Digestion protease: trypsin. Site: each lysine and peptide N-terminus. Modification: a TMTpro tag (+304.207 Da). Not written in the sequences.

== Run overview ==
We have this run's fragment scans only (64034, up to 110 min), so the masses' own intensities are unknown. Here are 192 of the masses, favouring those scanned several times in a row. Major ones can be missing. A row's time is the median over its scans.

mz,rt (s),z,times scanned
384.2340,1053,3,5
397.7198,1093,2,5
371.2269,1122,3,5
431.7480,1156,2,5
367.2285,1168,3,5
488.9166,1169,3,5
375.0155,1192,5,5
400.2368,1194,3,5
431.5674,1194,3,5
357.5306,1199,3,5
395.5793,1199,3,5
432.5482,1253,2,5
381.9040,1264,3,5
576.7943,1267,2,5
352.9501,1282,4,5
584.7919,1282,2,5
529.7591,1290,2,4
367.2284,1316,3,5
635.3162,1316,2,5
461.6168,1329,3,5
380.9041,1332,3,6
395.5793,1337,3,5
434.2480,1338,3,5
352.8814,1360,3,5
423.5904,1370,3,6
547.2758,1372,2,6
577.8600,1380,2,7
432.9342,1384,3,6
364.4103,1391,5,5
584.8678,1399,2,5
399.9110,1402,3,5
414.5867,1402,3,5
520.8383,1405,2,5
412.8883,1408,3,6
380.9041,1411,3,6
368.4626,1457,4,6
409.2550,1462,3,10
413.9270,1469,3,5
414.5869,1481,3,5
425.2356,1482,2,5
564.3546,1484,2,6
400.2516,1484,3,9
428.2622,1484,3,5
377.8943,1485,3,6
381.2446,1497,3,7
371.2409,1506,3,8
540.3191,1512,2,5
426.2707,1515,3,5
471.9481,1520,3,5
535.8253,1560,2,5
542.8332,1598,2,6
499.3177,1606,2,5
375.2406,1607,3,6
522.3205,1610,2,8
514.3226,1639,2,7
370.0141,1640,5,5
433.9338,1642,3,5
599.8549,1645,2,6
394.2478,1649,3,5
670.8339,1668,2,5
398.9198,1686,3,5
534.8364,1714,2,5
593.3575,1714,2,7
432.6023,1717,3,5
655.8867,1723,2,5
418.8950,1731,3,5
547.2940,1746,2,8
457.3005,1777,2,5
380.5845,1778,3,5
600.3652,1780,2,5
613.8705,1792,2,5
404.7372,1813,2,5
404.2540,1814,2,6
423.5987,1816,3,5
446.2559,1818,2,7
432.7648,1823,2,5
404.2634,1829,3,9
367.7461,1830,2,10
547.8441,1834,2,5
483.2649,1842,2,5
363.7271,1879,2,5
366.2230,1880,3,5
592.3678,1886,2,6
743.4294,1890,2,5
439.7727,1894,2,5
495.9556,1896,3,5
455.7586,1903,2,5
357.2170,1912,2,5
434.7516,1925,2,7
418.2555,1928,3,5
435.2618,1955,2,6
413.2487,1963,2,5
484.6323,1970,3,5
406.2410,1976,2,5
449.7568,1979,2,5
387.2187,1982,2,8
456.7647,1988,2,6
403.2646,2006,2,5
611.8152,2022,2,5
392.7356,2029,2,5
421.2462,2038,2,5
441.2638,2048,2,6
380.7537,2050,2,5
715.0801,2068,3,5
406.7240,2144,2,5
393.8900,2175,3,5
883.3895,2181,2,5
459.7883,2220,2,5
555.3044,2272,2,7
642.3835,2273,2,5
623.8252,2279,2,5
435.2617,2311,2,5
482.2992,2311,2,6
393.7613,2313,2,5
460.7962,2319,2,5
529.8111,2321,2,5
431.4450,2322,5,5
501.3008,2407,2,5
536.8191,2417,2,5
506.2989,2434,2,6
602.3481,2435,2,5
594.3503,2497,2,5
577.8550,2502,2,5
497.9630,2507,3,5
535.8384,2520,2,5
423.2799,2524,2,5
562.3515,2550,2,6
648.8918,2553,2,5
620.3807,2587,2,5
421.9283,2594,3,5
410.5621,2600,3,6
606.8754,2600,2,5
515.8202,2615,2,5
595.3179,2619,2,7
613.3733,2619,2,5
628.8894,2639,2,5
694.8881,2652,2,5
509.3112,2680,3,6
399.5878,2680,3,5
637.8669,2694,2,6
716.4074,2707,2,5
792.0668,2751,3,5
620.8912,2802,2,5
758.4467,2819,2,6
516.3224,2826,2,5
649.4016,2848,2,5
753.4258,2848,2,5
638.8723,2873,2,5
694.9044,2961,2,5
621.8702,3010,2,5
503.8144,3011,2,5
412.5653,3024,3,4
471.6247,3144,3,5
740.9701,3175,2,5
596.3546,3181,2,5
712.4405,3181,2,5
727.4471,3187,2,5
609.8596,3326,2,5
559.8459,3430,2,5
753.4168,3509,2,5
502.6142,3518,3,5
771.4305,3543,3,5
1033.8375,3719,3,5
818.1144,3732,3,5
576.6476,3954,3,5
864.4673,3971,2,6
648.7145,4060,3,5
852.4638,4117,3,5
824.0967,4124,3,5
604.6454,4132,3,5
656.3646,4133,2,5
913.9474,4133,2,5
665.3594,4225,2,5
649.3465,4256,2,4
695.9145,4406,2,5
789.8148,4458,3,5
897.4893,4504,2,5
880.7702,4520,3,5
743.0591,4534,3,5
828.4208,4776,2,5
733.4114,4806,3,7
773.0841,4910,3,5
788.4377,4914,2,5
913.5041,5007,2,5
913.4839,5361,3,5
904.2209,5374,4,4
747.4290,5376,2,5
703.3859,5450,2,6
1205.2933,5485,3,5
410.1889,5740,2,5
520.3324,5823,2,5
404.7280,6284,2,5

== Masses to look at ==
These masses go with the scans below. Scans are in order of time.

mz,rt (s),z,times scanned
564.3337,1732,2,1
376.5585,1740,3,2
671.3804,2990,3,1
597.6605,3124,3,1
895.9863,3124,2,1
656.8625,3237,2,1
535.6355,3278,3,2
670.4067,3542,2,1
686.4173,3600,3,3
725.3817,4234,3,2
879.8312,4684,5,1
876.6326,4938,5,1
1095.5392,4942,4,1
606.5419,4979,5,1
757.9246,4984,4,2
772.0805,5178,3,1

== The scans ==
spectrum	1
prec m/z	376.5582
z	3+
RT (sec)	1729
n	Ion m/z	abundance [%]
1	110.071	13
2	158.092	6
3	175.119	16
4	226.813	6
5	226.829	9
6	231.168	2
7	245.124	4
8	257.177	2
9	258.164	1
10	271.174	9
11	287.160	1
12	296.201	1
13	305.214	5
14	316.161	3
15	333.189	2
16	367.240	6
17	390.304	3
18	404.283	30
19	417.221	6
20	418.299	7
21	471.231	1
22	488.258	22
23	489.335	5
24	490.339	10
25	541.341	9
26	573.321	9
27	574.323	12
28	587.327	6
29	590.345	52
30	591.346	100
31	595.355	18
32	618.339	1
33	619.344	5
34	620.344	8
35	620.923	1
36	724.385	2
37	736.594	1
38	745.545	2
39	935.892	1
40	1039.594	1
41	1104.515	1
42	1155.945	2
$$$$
Candidate peptides:
  VHVAAGNR (confidence 99%)
Peak labels: [(110.071, "H immonium"), (158.092, "y(1)-NH3"), (175.119, "y(1)"), (271.174, "b(2)^2"), (305.214, "intact tag"), (404.283, "b(1)"), (417.221, "y(4)"), (471.231, "y(5)-NH3"), (488.258, "y(5)"), (541.341, "b(2)"), (587.327, "y(6)"), (724.385, "y(7)")]

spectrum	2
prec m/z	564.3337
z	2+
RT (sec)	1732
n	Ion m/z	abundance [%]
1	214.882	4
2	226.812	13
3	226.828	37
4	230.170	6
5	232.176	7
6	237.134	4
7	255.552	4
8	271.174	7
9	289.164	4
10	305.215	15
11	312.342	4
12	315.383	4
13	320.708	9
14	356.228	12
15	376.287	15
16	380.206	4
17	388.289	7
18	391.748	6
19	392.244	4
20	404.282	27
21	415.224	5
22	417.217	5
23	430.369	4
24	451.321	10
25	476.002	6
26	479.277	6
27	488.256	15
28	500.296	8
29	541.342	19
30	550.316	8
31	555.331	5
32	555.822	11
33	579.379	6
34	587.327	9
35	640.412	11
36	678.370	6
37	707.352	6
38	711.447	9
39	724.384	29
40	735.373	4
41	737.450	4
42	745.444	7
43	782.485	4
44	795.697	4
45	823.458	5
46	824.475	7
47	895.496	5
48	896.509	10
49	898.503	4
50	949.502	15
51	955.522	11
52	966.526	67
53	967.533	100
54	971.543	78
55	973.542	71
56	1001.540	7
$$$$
Same neutral mass as scan 1, at another charge and at about the same time. The peaks in common include that scan's b(1), b(2), y(4), y(5), y(6) and y(7).
Candidate peptides:
  VHVAAGNR (confidence 99%)
Peak labels: [(289.164, "y(2)"), (305.215, "intact tag"), (356.228, "b(4)^2"), (376.287, "a(1)"), (391.748, "b(5)^2"), (404.282, "b(1)"), (417.217, "y(4)"), (488.256, "y(5)"), (541.342, "b(2)"), (555.331, "precursor-H2O^2"), (555.822, "precursor-NH3^2"), (587.327, "y(6)"), (640.412, "b(3)"), (707.352, "y(7)-NH3"), (711.447, "b(4)"), (724.384, "y(7)"), (782.485, "b(5)")]

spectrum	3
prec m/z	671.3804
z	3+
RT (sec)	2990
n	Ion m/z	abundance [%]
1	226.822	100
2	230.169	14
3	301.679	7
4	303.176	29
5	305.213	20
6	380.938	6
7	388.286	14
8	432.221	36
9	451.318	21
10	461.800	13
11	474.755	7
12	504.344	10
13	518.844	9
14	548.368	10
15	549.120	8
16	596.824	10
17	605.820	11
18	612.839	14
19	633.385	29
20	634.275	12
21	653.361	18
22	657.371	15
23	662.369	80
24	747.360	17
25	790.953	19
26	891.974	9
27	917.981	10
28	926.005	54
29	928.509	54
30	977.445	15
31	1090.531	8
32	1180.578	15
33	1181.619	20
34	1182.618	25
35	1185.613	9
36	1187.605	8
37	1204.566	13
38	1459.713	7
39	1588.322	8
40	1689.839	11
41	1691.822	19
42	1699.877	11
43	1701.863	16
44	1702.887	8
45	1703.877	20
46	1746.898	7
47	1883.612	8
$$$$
Candidate peptides:
  AKNITELSDEQR (confidence 99%)
Peak labels: [(303.176, "y(2)"), (305.213, "intact tag"), (432.221, "y(3)"), (461.800, "b(3)^2"), (633.385, "b(6)^2"), (634.275, "y(5)"), (747.360, "y(6)"), (790.953, "b(9)^2"), (977.445, "y(8)"), (1090.531, "y(9)"), (1204.566, "y(10)")]

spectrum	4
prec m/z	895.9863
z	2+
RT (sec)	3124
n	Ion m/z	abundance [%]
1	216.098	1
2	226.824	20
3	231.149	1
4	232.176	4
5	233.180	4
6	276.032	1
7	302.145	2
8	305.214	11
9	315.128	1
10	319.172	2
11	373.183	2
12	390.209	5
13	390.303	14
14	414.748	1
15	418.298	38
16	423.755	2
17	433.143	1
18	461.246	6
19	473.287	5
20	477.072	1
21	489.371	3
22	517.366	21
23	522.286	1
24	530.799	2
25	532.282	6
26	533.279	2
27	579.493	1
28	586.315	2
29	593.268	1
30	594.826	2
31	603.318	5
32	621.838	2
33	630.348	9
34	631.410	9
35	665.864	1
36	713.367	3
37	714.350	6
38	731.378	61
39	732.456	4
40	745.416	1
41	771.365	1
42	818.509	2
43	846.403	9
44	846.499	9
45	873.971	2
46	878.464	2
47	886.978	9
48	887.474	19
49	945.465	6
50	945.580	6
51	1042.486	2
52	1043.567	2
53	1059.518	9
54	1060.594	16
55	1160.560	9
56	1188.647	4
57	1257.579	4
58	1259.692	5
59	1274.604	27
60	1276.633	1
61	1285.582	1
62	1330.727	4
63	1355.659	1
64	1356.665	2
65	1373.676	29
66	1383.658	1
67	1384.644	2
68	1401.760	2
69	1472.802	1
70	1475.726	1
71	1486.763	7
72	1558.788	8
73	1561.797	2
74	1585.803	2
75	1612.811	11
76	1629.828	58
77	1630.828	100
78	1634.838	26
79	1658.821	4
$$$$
Candidate peptides:
  LVNTNVDQAAAASGR (confidence 99%)
Peak labels: [(216.098, "internal NT"), (302.145, "y(3)-NH3"), (305.214, "intact tag"), (315.128, "internal DQA"), (319.172, "y(3)"), (373.183, "y(4)-NH3"), (390.209, "y(4)"), (390.303, "a(1)"), (418.298, "b(1)"), (461.246, "y(5)"), (489.371, "a(2)"), (517.366, "b(2)"), (532.282, "y(6)"), (603.318, "y(7)"), (631.410, "b(3)"), (713.367, "y(8)-H2O"), (714.350, "y(8)-NH3"), (731.378, "y(8)"), (732.456, "b(4)"), (818.509, "a(5)"), (846.403, "y(9)"), (846.499, "b(5)"), (886.978, "precursor-H2O^2"), (887.474, "precursor-NH3^2"), (945.465, "y(10)"), (1042.486, "y(11)-NH3"), (1043.567, "b(7)-NH3"), (1059.518, "y(11)"), (1060.594, "b(7)"), (1160.560, "y(12)"), (1188.647, "b(8)"), (1257.579, "y(13)-NH3"), (1259.692, "b(9)"), (1274.604, "y(13)"), (1330.727, "b(10)"), (1355.659, "y(14)-H2O"), (1356.665, "y(14)-H2O isotope"), (1373.676, "y(14)"), (1401.760, "b(11)"), (1472.802, "b(12)")]

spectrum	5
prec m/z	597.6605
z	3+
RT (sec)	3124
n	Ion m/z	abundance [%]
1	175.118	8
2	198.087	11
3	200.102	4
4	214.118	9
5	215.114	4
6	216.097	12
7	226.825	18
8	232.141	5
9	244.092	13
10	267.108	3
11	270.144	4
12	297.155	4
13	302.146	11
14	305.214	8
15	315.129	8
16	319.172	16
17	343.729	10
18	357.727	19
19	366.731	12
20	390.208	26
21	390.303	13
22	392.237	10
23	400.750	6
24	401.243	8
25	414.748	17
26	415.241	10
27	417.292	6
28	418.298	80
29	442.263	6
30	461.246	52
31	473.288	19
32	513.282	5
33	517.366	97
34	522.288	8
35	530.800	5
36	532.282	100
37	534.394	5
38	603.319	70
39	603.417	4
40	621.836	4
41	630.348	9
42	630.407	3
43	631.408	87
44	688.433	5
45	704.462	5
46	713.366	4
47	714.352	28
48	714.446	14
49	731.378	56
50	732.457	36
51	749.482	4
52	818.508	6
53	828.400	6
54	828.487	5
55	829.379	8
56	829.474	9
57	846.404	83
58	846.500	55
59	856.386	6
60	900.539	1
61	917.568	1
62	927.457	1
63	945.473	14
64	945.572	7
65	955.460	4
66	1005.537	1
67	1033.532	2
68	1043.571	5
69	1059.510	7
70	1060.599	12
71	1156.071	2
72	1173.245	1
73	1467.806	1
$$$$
Same neutral mass as scan 4, at another charge and at about the same time. Shared peaks include that scan's y(4), y(5), y(6), y(7), y(8), y(9), y(10) and y(11).
Candidate peptides:
  LVNTNVDQAAAASGR (confidence 99%)
Peak labels: [(175.118, "y(1)"), (198.087, "internal NT-H2O"), (200.102, "internal QA"), (214.118, "internal VN"), (215.114, "y(2)-NH3"), (216.097, "internal NT"), (232.141, "y(2)"), (244.092, "internal DQ"), (302.146, "y(3)-NH3"), (305.214, "intact tag"), (315.129, "internal DQA"), (319.172, "y(3)"), (390.208, "y(4)"), (390.303, "a(1)"), (418.298, "b(1)"), (461.246, "y(5)"), (517.366, "b(2)"), (532.282, "y(6)"), (603.319, "y(7)"), (603.417, "a(3)"), (631.408, "b(3)"), (704.462, "a(4)"), (713.366, "y(8)-H2O"), (714.352, "y(8)-NH3"), (714.446, "b(4)-H2O"), (731.378, "y(8)"), (732.457, "b(4)"), (818.508, "a(5)"), (828.400, "y(9)-H2O"), (828.487, "b(5)-H2O"), (829.379, "y(9)-NH3"), (829.474, "b(5)-NH3"), (846.404, "y(9)"), (846.500, "b(5)"), (917.568, "a(6)"), (927.457, "y(10)-H2O"), (945.473, "y(10)"), (945.572, "b(6)"), (1043.571, "b(7)-NH3"), (1059.510, "y(11)"), (1060.599, "b(7)")]

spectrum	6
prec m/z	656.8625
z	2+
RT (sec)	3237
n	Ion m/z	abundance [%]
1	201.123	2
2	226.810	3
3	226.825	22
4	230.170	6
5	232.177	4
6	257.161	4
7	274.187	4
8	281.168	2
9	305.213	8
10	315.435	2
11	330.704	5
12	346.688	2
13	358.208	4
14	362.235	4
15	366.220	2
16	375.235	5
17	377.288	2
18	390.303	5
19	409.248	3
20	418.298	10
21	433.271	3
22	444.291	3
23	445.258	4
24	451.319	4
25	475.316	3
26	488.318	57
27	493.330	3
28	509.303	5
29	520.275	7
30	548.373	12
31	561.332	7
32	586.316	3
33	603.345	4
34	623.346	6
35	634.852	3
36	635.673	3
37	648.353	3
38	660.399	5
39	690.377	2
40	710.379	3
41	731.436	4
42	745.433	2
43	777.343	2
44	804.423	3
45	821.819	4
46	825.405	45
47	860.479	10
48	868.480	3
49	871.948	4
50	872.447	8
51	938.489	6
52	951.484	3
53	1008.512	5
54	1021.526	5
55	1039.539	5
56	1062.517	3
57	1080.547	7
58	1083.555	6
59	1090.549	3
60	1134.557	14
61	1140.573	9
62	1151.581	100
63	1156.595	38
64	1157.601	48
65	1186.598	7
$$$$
Candidate peptides:
  GFNSDITVR (confidence 99%)
Peak labels: [(257.161, "y(2)-NH3"), (274.187, "y(2)"), (305.213, "intact tag"), (358.208, "y(3)-NH3"), (362.235, "b(1)"), (375.235, "y(3)"), (488.318, "y(4)"), (509.303, "b(2)"), (586.316, "y(5)-NH3"), (603.345, "y(5)"), (623.346, "b(3)"), (648.353, "precursor-NH3^2"), (690.377, "y(6)"), (710.379, "b(4)"), (804.423, "y(7)"), (825.405, "b(5)"), (938.489, "b(6)"), (951.484, "y(8)"), (1021.526, "b(7)-H2O"), (1039.539, "b(7)")]

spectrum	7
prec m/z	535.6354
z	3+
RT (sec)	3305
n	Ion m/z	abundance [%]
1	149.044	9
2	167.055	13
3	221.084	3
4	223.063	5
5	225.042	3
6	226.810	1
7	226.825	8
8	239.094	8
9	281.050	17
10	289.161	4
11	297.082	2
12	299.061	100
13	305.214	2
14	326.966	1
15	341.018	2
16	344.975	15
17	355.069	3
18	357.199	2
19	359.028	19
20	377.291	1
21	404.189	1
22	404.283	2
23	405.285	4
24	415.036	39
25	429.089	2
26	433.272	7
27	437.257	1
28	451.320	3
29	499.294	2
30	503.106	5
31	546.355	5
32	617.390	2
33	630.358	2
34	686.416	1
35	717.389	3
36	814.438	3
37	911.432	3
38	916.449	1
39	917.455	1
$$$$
Candidate peptides:
  QLASSPSIIDNR (confidence 90%)
Peak labels: [(289.161, "y(2)"), (305.214, "intact tag"), (404.189, "y(3)"), (433.272, "b(1)"), (546.355, "b(2)"), (617.390, "b(3)"), (630.358, "y(5)"), (686.416, "b(4)-H2O"), (717.389, "y(6)"), (814.438, "y(7)")]

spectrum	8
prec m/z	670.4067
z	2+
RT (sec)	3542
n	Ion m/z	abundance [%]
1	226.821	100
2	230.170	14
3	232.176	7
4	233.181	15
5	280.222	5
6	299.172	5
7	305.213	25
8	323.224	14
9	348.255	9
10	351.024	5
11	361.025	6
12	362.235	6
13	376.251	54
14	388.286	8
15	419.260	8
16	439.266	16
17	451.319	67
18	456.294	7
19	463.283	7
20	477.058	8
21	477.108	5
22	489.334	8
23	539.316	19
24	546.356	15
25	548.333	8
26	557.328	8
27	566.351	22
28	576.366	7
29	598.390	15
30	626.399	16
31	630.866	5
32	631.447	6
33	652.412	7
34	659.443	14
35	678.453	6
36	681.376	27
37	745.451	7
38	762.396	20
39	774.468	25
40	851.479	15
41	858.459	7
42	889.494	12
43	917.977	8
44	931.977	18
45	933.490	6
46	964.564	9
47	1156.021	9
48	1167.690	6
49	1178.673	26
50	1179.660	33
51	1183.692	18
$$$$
Candidate peptides:
  ALGLDDK (confidence 99%)
Peak labels: [(305.213, "intact tag"), (348.255, "a(1)"), (376.251, "b(1)"), (451.319, "y(1)"), (489.334, "b(2)"), (546.356, "b(3)"), (548.333, "y(2)-H2O"), (566.351, "y(2)"), (631.447, "a(4)"), (659.443, "b(4)"), (681.376, "y(3)"), (774.468, "b(5)"), (851.479, "y(5)"), (889.494, "b(6)"), (964.564, "y(6)")]

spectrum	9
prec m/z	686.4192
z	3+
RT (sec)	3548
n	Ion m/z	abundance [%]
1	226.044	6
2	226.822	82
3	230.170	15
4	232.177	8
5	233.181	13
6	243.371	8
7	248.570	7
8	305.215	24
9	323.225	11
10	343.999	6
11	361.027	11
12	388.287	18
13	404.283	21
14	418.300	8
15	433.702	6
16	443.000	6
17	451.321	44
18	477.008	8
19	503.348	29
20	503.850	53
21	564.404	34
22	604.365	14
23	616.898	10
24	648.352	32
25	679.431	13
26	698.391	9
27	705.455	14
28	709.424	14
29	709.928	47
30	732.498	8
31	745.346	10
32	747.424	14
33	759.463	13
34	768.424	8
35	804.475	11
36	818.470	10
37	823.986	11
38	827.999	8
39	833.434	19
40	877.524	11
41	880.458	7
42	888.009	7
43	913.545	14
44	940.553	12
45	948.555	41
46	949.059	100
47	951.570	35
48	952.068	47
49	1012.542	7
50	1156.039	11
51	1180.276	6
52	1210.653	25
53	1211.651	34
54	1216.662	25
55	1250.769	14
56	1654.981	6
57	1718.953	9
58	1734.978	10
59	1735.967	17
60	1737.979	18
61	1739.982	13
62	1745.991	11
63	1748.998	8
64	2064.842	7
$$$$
Candidate peptides:
  VEDGQIKDLK (confidence 99%)
Peak labels: [(305.215, "intact tag"), (404.283, "b(1)"), (451.321, "y(1)"), (564.404, "y(2)"), (648.352, "b(3)"), (679.431, "y(3)"), (705.455, "y(7)^2"), (747.424, "b(8)^2"), (833.434, "b(5)")]

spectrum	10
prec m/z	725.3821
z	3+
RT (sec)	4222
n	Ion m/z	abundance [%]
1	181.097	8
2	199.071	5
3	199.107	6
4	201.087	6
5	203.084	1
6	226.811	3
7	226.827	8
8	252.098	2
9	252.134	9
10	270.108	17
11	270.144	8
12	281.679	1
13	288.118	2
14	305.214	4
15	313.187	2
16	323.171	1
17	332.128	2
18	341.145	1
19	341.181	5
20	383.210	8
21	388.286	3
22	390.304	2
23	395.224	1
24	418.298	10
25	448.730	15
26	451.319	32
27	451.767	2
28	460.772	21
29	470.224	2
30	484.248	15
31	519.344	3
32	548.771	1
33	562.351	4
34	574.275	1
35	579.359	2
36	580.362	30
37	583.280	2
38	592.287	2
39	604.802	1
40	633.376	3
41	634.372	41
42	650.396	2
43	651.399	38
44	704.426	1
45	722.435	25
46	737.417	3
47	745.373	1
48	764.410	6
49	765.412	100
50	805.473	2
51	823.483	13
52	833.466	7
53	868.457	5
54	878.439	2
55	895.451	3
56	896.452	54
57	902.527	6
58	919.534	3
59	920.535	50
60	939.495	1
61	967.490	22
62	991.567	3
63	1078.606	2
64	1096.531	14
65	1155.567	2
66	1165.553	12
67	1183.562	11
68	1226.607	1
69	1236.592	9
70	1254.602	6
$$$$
Candidate peptides:
  ITDMMAESAPTAAEK (confidence 99%)
Peak labels: [(181.097, "internal PT-H2O"), (199.107, "internal PT"), (201.087, "internal AE"), (203.084, "internal MA"), (252.134, "internal APT-H2O"), (270.108, "internal AES-H2O"), (270.144, "internal APT"), (281.679, "y(2)-H2O^2"), (288.118, "internal AES"), (305.214, "intact tag"), (332.128, "internal MAE"), (341.181, "internal APTA"), (390.304, "a(1)"), (418.298, "b(1)"), (451.319, "y(1)"), (451.767, "y(6)-H2O^2"), (460.772, "y(6)^2"), (470.224, "internal PTAAE"), (519.344, "b(2)"), (562.351, "y(2)-H2O"), (580.362, "y(2)"), (634.372, "b(3)"), (651.399, "y(3)"), (704.426, "y(4)-H2O"), (722.435, "y(4)"), (737.417, "a(4)"), (765.412, "b(4)"), (805.473, "y(5)-H2O"), (823.483, "y(5)"), (868.457, "a(5)"), (878.439, "b(5)-H2O"), (896.452, "b(5)"), (902.527, "y(6)-H2O"), (920.535, "y(6)"), (939.495, "a(6)"), (967.490, "b(6)"), (991.567, "y(7)"), (1078.606, "y(8)"), (1096.531, "b(7)"), (1155.567, "a(8)"), (1165.553, "b(8)-H2O"), (1183.562, "b(8)"), (1226.607, "a(9)"), (1236.592, "b(9)-H2O"), (1254.602, "b(9)")]

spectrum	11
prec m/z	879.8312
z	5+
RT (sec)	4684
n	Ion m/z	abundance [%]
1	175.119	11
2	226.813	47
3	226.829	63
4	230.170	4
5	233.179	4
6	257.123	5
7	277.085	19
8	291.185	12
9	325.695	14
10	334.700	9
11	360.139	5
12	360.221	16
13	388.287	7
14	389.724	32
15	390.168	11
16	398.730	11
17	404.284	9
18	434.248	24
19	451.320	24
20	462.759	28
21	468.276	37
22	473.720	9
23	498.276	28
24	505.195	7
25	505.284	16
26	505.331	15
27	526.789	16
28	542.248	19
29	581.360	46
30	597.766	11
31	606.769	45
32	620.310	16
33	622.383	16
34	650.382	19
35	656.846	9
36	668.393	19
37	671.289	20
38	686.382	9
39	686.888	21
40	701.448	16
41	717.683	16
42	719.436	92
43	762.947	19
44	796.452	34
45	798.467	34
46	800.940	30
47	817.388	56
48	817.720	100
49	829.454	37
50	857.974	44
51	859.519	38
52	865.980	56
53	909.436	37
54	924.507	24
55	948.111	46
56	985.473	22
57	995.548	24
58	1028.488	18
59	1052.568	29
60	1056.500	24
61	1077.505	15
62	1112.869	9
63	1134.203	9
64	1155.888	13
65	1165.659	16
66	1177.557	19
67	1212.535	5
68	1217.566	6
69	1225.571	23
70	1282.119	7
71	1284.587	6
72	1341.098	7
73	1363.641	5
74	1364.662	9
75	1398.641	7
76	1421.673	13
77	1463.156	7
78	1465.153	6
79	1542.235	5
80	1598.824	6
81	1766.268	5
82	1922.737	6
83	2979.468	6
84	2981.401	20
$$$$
Candidate peptides:
  YLSQAGAGLM(ox)ELDYLPSDKVYEDEHPNDDSSRR (confidence 99%)
Peak labels: [(175.119, "y(1)"), (257.123, "internal QAG"), (390.168, "internal LM(ox)E"), (468.276, "b(1)"), (473.720, "y(8)^2"), (505.195, "internal M(ox)ELD"), (505.284, "y(4)"), (542.248, "y(9)^2"), (581.360, "b(2)"), (597.766, "y(10)-H2O^2"), (606.769, "y(10)^2"), (620.310, "y(5)"), (650.382, "b(3)-H2O"), (668.393, "b(3)"), (717.683, "y(15)^3"), (796.452, "b(4)"), (817.388, "y(18)^3"), (817.720, "y(18)^3 isotope"), (909.436, "y(20)^3"), (924.507, "b(6)"), (985.473, "y(22)^3"), (995.548, "b(7)"), (1028.488, "y(23)^3"), (1052.568, "b(8)"), (1077.505, "y(24)^3"), (1134.203, "y(26)^3"), (1165.659, "b(9)"), (1212.535, "y(10)"), (1225.571, "y(18)^2"), (1282.119, "y(19)^2"), (1363.641, "y(20)^2"), (1542.235, "y(23)^2")]
Probable second peptide in the scan: VTPVGTPVTEEDFLQPGNK [z=3] - y(1) 451.320, b(2) 505.331, y(3) 622.383, b(4) 701.448, y(4) 719.436, b(6) 859.519

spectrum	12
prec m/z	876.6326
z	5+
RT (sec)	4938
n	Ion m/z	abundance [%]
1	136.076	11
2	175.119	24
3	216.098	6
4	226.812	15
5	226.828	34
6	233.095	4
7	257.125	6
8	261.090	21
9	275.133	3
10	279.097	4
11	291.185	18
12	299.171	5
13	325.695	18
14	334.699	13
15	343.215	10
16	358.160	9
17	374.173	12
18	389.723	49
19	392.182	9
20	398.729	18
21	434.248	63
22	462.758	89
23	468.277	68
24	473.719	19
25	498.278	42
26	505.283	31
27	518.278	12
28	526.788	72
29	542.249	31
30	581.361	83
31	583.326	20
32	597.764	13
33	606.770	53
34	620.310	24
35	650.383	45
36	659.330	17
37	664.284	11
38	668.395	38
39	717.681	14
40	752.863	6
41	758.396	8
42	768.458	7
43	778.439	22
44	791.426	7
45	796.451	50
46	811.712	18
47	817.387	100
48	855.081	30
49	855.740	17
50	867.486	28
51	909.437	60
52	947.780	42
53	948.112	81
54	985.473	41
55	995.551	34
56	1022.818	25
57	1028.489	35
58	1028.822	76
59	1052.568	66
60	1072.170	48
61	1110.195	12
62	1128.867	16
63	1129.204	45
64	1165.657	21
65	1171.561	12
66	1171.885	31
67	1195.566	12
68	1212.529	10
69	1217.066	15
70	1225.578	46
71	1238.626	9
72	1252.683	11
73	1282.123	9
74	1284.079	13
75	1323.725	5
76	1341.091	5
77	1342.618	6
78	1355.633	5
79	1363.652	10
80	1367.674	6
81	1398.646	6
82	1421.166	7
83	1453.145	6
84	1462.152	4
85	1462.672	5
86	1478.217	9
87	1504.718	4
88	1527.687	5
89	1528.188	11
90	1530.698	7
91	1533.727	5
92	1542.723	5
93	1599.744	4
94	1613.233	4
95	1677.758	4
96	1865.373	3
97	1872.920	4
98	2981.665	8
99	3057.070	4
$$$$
Against scan 11, this peptide measures about 15.99 Da lighter. The peaks in common include scan 11's y(15)^3, y(18)^2, y(18)^3, y(19)^2, y(20)^2, y(20)^3, y(22)^3 and y(23)^3. Shifted by that mass, divided by the ion's charge: that scan's y(24)^3 to 1072.170, y(26)^3 to 1128.867.
Candidate peptides:
  YLSQAGAGLMELDYLPSDKVYEDEHPNDDSSRR (confidence 99%)
Peak labels: [(136.076, "Y immonium"), (175.119, "y(1)"), (216.098, "internal SQ"), (233.095, "internal ME-CO"), (257.125, "internal QAG"), (261.090, "internal ME"), (279.097, "internal DY"), (299.171, "internal GAGL"), (358.160, "internal ELD"), (374.173, "internal LME"), (392.182, "internal LDY"), (468.277, "b(1)"), (473.719, "y(8)^2"), (505.283, "y(4)"), (542.249, "y(9)^2"), (581.361, "b(2)"), (597.764, "y(10)-H2O^2"), (606.770, "y(10)^2"), (620.310, "y(5)"), (650.383, "b(3)-H2O"), (664.284, "y(11)^2"), (668.395, "b(3)"), (717.681, "y(15)^3"), (768.458, "a(4)"), (778.439, "b(4)-H2O"), (796.451, "b(4)"), (817.387, "y(18)^3"), (855.081, "y(19)^3"), (867.486, "b(5)"), (909.437, "y(20)^3"), (947.780, "y(21)^3"), (948.112, "y(21)^3 isotope"), (985.473, "y(22)^3"), (995.551, "b(7)"), (1028.489, "y(23)^3"), (1028.822, "y(23)^3 isotope"), (1052.568, "b(8)"), (1072.170, "y(24)^3"), (1128.867, "y(26)^3"), (1129.204, "y(26)^3 isotope"), (1165.657, "b(9)"), (1171.561, "y(28)^3"), (1171.885, "y(28)^3 isotope"), (1212.529, "y(10)"), (1217.066, "y(18)-NH3^2"), (1225.578, "y(18)^2"), (1282.123, "y(19)^2"), (1363.652, "y(20)^2"), (1421.166, "y(21)^2"), (1533.727, "y(23)-NH3^2")]

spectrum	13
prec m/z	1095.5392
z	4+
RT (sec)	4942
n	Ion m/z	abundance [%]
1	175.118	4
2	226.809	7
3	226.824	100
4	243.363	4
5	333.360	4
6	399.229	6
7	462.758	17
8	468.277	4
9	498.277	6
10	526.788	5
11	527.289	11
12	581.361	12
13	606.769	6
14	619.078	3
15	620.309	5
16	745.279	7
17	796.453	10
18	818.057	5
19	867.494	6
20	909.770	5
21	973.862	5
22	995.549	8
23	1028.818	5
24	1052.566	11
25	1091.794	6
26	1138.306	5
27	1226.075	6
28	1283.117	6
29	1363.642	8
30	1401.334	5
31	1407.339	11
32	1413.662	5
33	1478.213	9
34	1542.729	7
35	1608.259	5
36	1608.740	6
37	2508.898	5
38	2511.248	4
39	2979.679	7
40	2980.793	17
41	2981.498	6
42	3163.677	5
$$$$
Same neutral mass as scan 12, at another charge and at about the same time. Recurring here: scan 12's b(4), b(5), b(7), b(8), y(1), y(5), y(10)^2 and y(20)^2.
Candidate peptides:
  YLSQAGAGLMELDYLPSDKVYEDEHPNDDSSRR (confidence 90%)
Peak labels: [(175.118, "y(1)"), (468.277, "b(1)"), (581.361, "b(2)"), (606.769, "y(10)^2"), (620.309, "y(5)"), (796.453, "b(4)"), (867.494, "b(5)"), (995.549, "b(7)"), (1052.566, "b(8)"), (1363.642, "y(20)^2")]

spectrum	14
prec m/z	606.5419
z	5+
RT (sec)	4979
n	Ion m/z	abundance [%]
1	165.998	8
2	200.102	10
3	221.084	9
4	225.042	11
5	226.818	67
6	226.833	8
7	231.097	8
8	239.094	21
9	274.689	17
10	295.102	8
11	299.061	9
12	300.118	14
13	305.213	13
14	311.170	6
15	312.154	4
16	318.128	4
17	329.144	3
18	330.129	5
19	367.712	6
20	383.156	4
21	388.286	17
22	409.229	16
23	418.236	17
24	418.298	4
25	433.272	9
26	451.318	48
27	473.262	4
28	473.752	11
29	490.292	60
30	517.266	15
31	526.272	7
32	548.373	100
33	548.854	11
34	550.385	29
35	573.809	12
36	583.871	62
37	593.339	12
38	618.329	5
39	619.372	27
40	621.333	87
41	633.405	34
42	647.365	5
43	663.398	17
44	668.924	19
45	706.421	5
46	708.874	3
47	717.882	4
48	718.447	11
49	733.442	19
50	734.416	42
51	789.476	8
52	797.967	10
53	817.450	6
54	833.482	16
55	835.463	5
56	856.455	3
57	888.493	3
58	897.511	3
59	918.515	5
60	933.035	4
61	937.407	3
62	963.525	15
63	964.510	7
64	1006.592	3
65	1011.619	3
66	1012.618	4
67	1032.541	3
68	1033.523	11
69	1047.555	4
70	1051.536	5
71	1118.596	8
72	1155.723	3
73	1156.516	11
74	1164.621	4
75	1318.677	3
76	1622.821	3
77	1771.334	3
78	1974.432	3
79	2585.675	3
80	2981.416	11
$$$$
Candidate peptides:
  QGMITESLAQAEEAVAKDPK (confidence 99%)
Peak labels: [(200.102, "internal AQ"), (231.097, "internal TE"), (274.689, "y(2)^2"), (300.118, "internal TES-H2O"), (305.213, "intact tag"), (318.128, "internal TES"), (329.144, "internal QAE"), (330.129, "internal AEE"), (433.272, "b(1)"), (451.318, "y(1)"), (473.262, "b(2)-NH3"), (490.292, "b(2)"), (548.373, "y(2)"), (583.871, "y(5)^2"), (593.339, "a(3)"), (619.372, "internal AKD"), (621.333, "b(3)"), (633.405, "y(6)^2"), (663.398, "y(3)"), (668.924, "y(7)^2"), (706.421, "a(4)"), (733.442, "y(8)^2"), (734.416, "b(4)"), (797.967, "y(9)^2"), (817.450, "b(5)-H2O"), (833.482, "y(10)^2"), (835.463, "b(5)"), (897.511, "y(11)^2"), (933.035, "y(12)^2"), (964.510, "b(6)"), (1033.523, "b(7)-H2O"), (1051.536, "b(7)"), (1164.621, "b(8)")]

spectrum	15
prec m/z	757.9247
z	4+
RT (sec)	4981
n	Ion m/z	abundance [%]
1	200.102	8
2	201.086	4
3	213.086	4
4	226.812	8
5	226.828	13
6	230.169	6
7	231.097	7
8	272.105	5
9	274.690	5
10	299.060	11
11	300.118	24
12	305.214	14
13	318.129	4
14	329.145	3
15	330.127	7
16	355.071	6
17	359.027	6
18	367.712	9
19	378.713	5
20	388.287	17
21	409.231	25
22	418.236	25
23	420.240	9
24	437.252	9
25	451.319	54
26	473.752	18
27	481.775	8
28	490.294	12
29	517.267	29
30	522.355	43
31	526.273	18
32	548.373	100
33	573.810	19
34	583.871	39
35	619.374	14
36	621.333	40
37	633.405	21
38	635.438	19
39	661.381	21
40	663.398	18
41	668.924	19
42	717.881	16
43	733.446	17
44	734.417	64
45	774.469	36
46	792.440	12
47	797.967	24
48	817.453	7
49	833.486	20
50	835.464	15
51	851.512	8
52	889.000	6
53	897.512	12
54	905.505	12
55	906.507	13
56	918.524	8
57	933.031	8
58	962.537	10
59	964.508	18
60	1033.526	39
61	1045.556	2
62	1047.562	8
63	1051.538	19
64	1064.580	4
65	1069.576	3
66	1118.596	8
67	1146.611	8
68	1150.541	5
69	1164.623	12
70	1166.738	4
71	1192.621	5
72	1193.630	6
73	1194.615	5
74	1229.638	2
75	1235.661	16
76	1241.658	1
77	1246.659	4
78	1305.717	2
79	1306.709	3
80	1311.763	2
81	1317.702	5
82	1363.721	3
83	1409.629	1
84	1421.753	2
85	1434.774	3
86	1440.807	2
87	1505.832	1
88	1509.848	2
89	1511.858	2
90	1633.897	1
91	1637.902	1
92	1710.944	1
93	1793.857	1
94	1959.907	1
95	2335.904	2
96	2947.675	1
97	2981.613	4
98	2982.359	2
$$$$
Same neutral mass as scan 14, at another charge and at about the same time. Recurring here: scan 14's y(5)^2, y(6)^2, y(7)^2, y(8)^2, y(9)^2, y(10)^2, y(11)^2 and y(12)^2.
Candidate peptides:
  QGMITESLAQAEEAVAKDPK (confidence 99%)
Peak labels: [(200.102, "internal AQ"), (201.086, "internal AE"), (213.086, "internal DP"), (231.097, "internal TE"), (274.690, "y(2)^2"), (300.118, "internal TES-H2O"), (305.214, "intact tag"), (318.129, "internal TES"), (329.145, "internal QAE"), (330.127, "internal AEE"), (451.319, "y(1)"), (490.294, "b(2)"), (548.373, "y(2)"), (583.871, "y(5)^2"), (619.374, "internal AKD"), (621.333, "b(3)"), (633.405, "y(6)^2"), (663.398, "y(3)"), (668.924, "y(7)^2"), (733.446, "y(8)^2"), (734.417, "b(4)"), (797.967, "y(9)^2"), (817.453, "b(5)-H2O"), (833.486, "y(10)^2"), (835.464, "b(5)"), (889.000, "y(11)-NH3^2"), (897.512, "y(11)^2"), (933.031, "y(12)^2"), (964.508, "b(6)"), (1033.526, "b(7)-H2O"), (1051.538, "b(7)"), (1146.611, "b(8)-H2O"), (1164.623, "b(8)"), (1166.738, "y(5)"), (1235.661, "b(9)"), (1363.721, "b(10)")]
Probable second peptide in the scan: GELGIMGTELNSELAK [z=3] - y(2) 522.355, y(3) 635.438, b(4) 661.381, b(5) 774.469, y(5) 851.512, b(6) 905.505, b(9) 1192.621

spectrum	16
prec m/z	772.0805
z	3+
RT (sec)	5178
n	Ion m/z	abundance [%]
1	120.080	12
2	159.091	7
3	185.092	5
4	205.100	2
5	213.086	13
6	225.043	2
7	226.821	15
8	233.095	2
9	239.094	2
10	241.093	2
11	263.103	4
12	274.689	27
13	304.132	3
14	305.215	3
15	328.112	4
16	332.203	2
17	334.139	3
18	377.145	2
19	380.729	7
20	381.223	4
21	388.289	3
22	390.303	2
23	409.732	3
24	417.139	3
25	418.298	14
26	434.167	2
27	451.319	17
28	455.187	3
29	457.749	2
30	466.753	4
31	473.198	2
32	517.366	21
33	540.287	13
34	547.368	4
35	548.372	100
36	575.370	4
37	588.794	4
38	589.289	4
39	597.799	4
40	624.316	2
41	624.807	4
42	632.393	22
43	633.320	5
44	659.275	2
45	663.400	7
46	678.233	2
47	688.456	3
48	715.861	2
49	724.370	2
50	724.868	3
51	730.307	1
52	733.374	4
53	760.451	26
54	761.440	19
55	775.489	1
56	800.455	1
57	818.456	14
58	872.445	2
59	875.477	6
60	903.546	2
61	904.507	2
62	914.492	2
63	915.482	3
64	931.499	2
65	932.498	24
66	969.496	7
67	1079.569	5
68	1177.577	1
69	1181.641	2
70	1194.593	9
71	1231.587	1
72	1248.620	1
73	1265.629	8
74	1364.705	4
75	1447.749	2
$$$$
Candidate peptides: unknown
Part of the spectrum fits: LVDEGNFDAVTMAWGGGSVDPDPK [z=4] - y(1) 451.319, b(2) 517.366, y(2) 548.372, b(3) 632.393, y(3) 663.400, y(4) 760.451, b(4) 761.440, b(5) 818.456, y(5) 875.477, b(6) 932.498, b(7) 1079.569, b(8) 1194.593, b(9) 1265.629, b(10) 1364.705

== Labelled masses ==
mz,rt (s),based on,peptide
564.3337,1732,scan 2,VHVAAGNR
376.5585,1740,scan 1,VHVAAGNR
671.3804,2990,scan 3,AKNITELSDEQR
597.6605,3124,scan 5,LVNTNVDQAAAASGR
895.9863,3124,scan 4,LVNTNVDQAAAASGR
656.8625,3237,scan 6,GFNSDITVR
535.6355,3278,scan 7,QLASSPSIIDNR
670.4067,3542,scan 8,ALGLDDK
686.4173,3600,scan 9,VEDGQIKDLK
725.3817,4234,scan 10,ITDMMAESAPTAAEK
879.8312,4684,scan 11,YLSQAGAGLM(ox)ELDYLPSDKVYEDEHPNDDSSRR
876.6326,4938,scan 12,YLSQAGAGLMELDYLPSDKVYEDEHPNDDSSRR
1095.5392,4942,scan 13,YLSQAGAGLMELDYLPSDKVYEDEHPNDDSSRR
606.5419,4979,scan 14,QGMITESLAQAEEAVAKDPK
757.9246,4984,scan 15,QGMITESLAQAEEAVAKDPK
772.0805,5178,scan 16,not assigned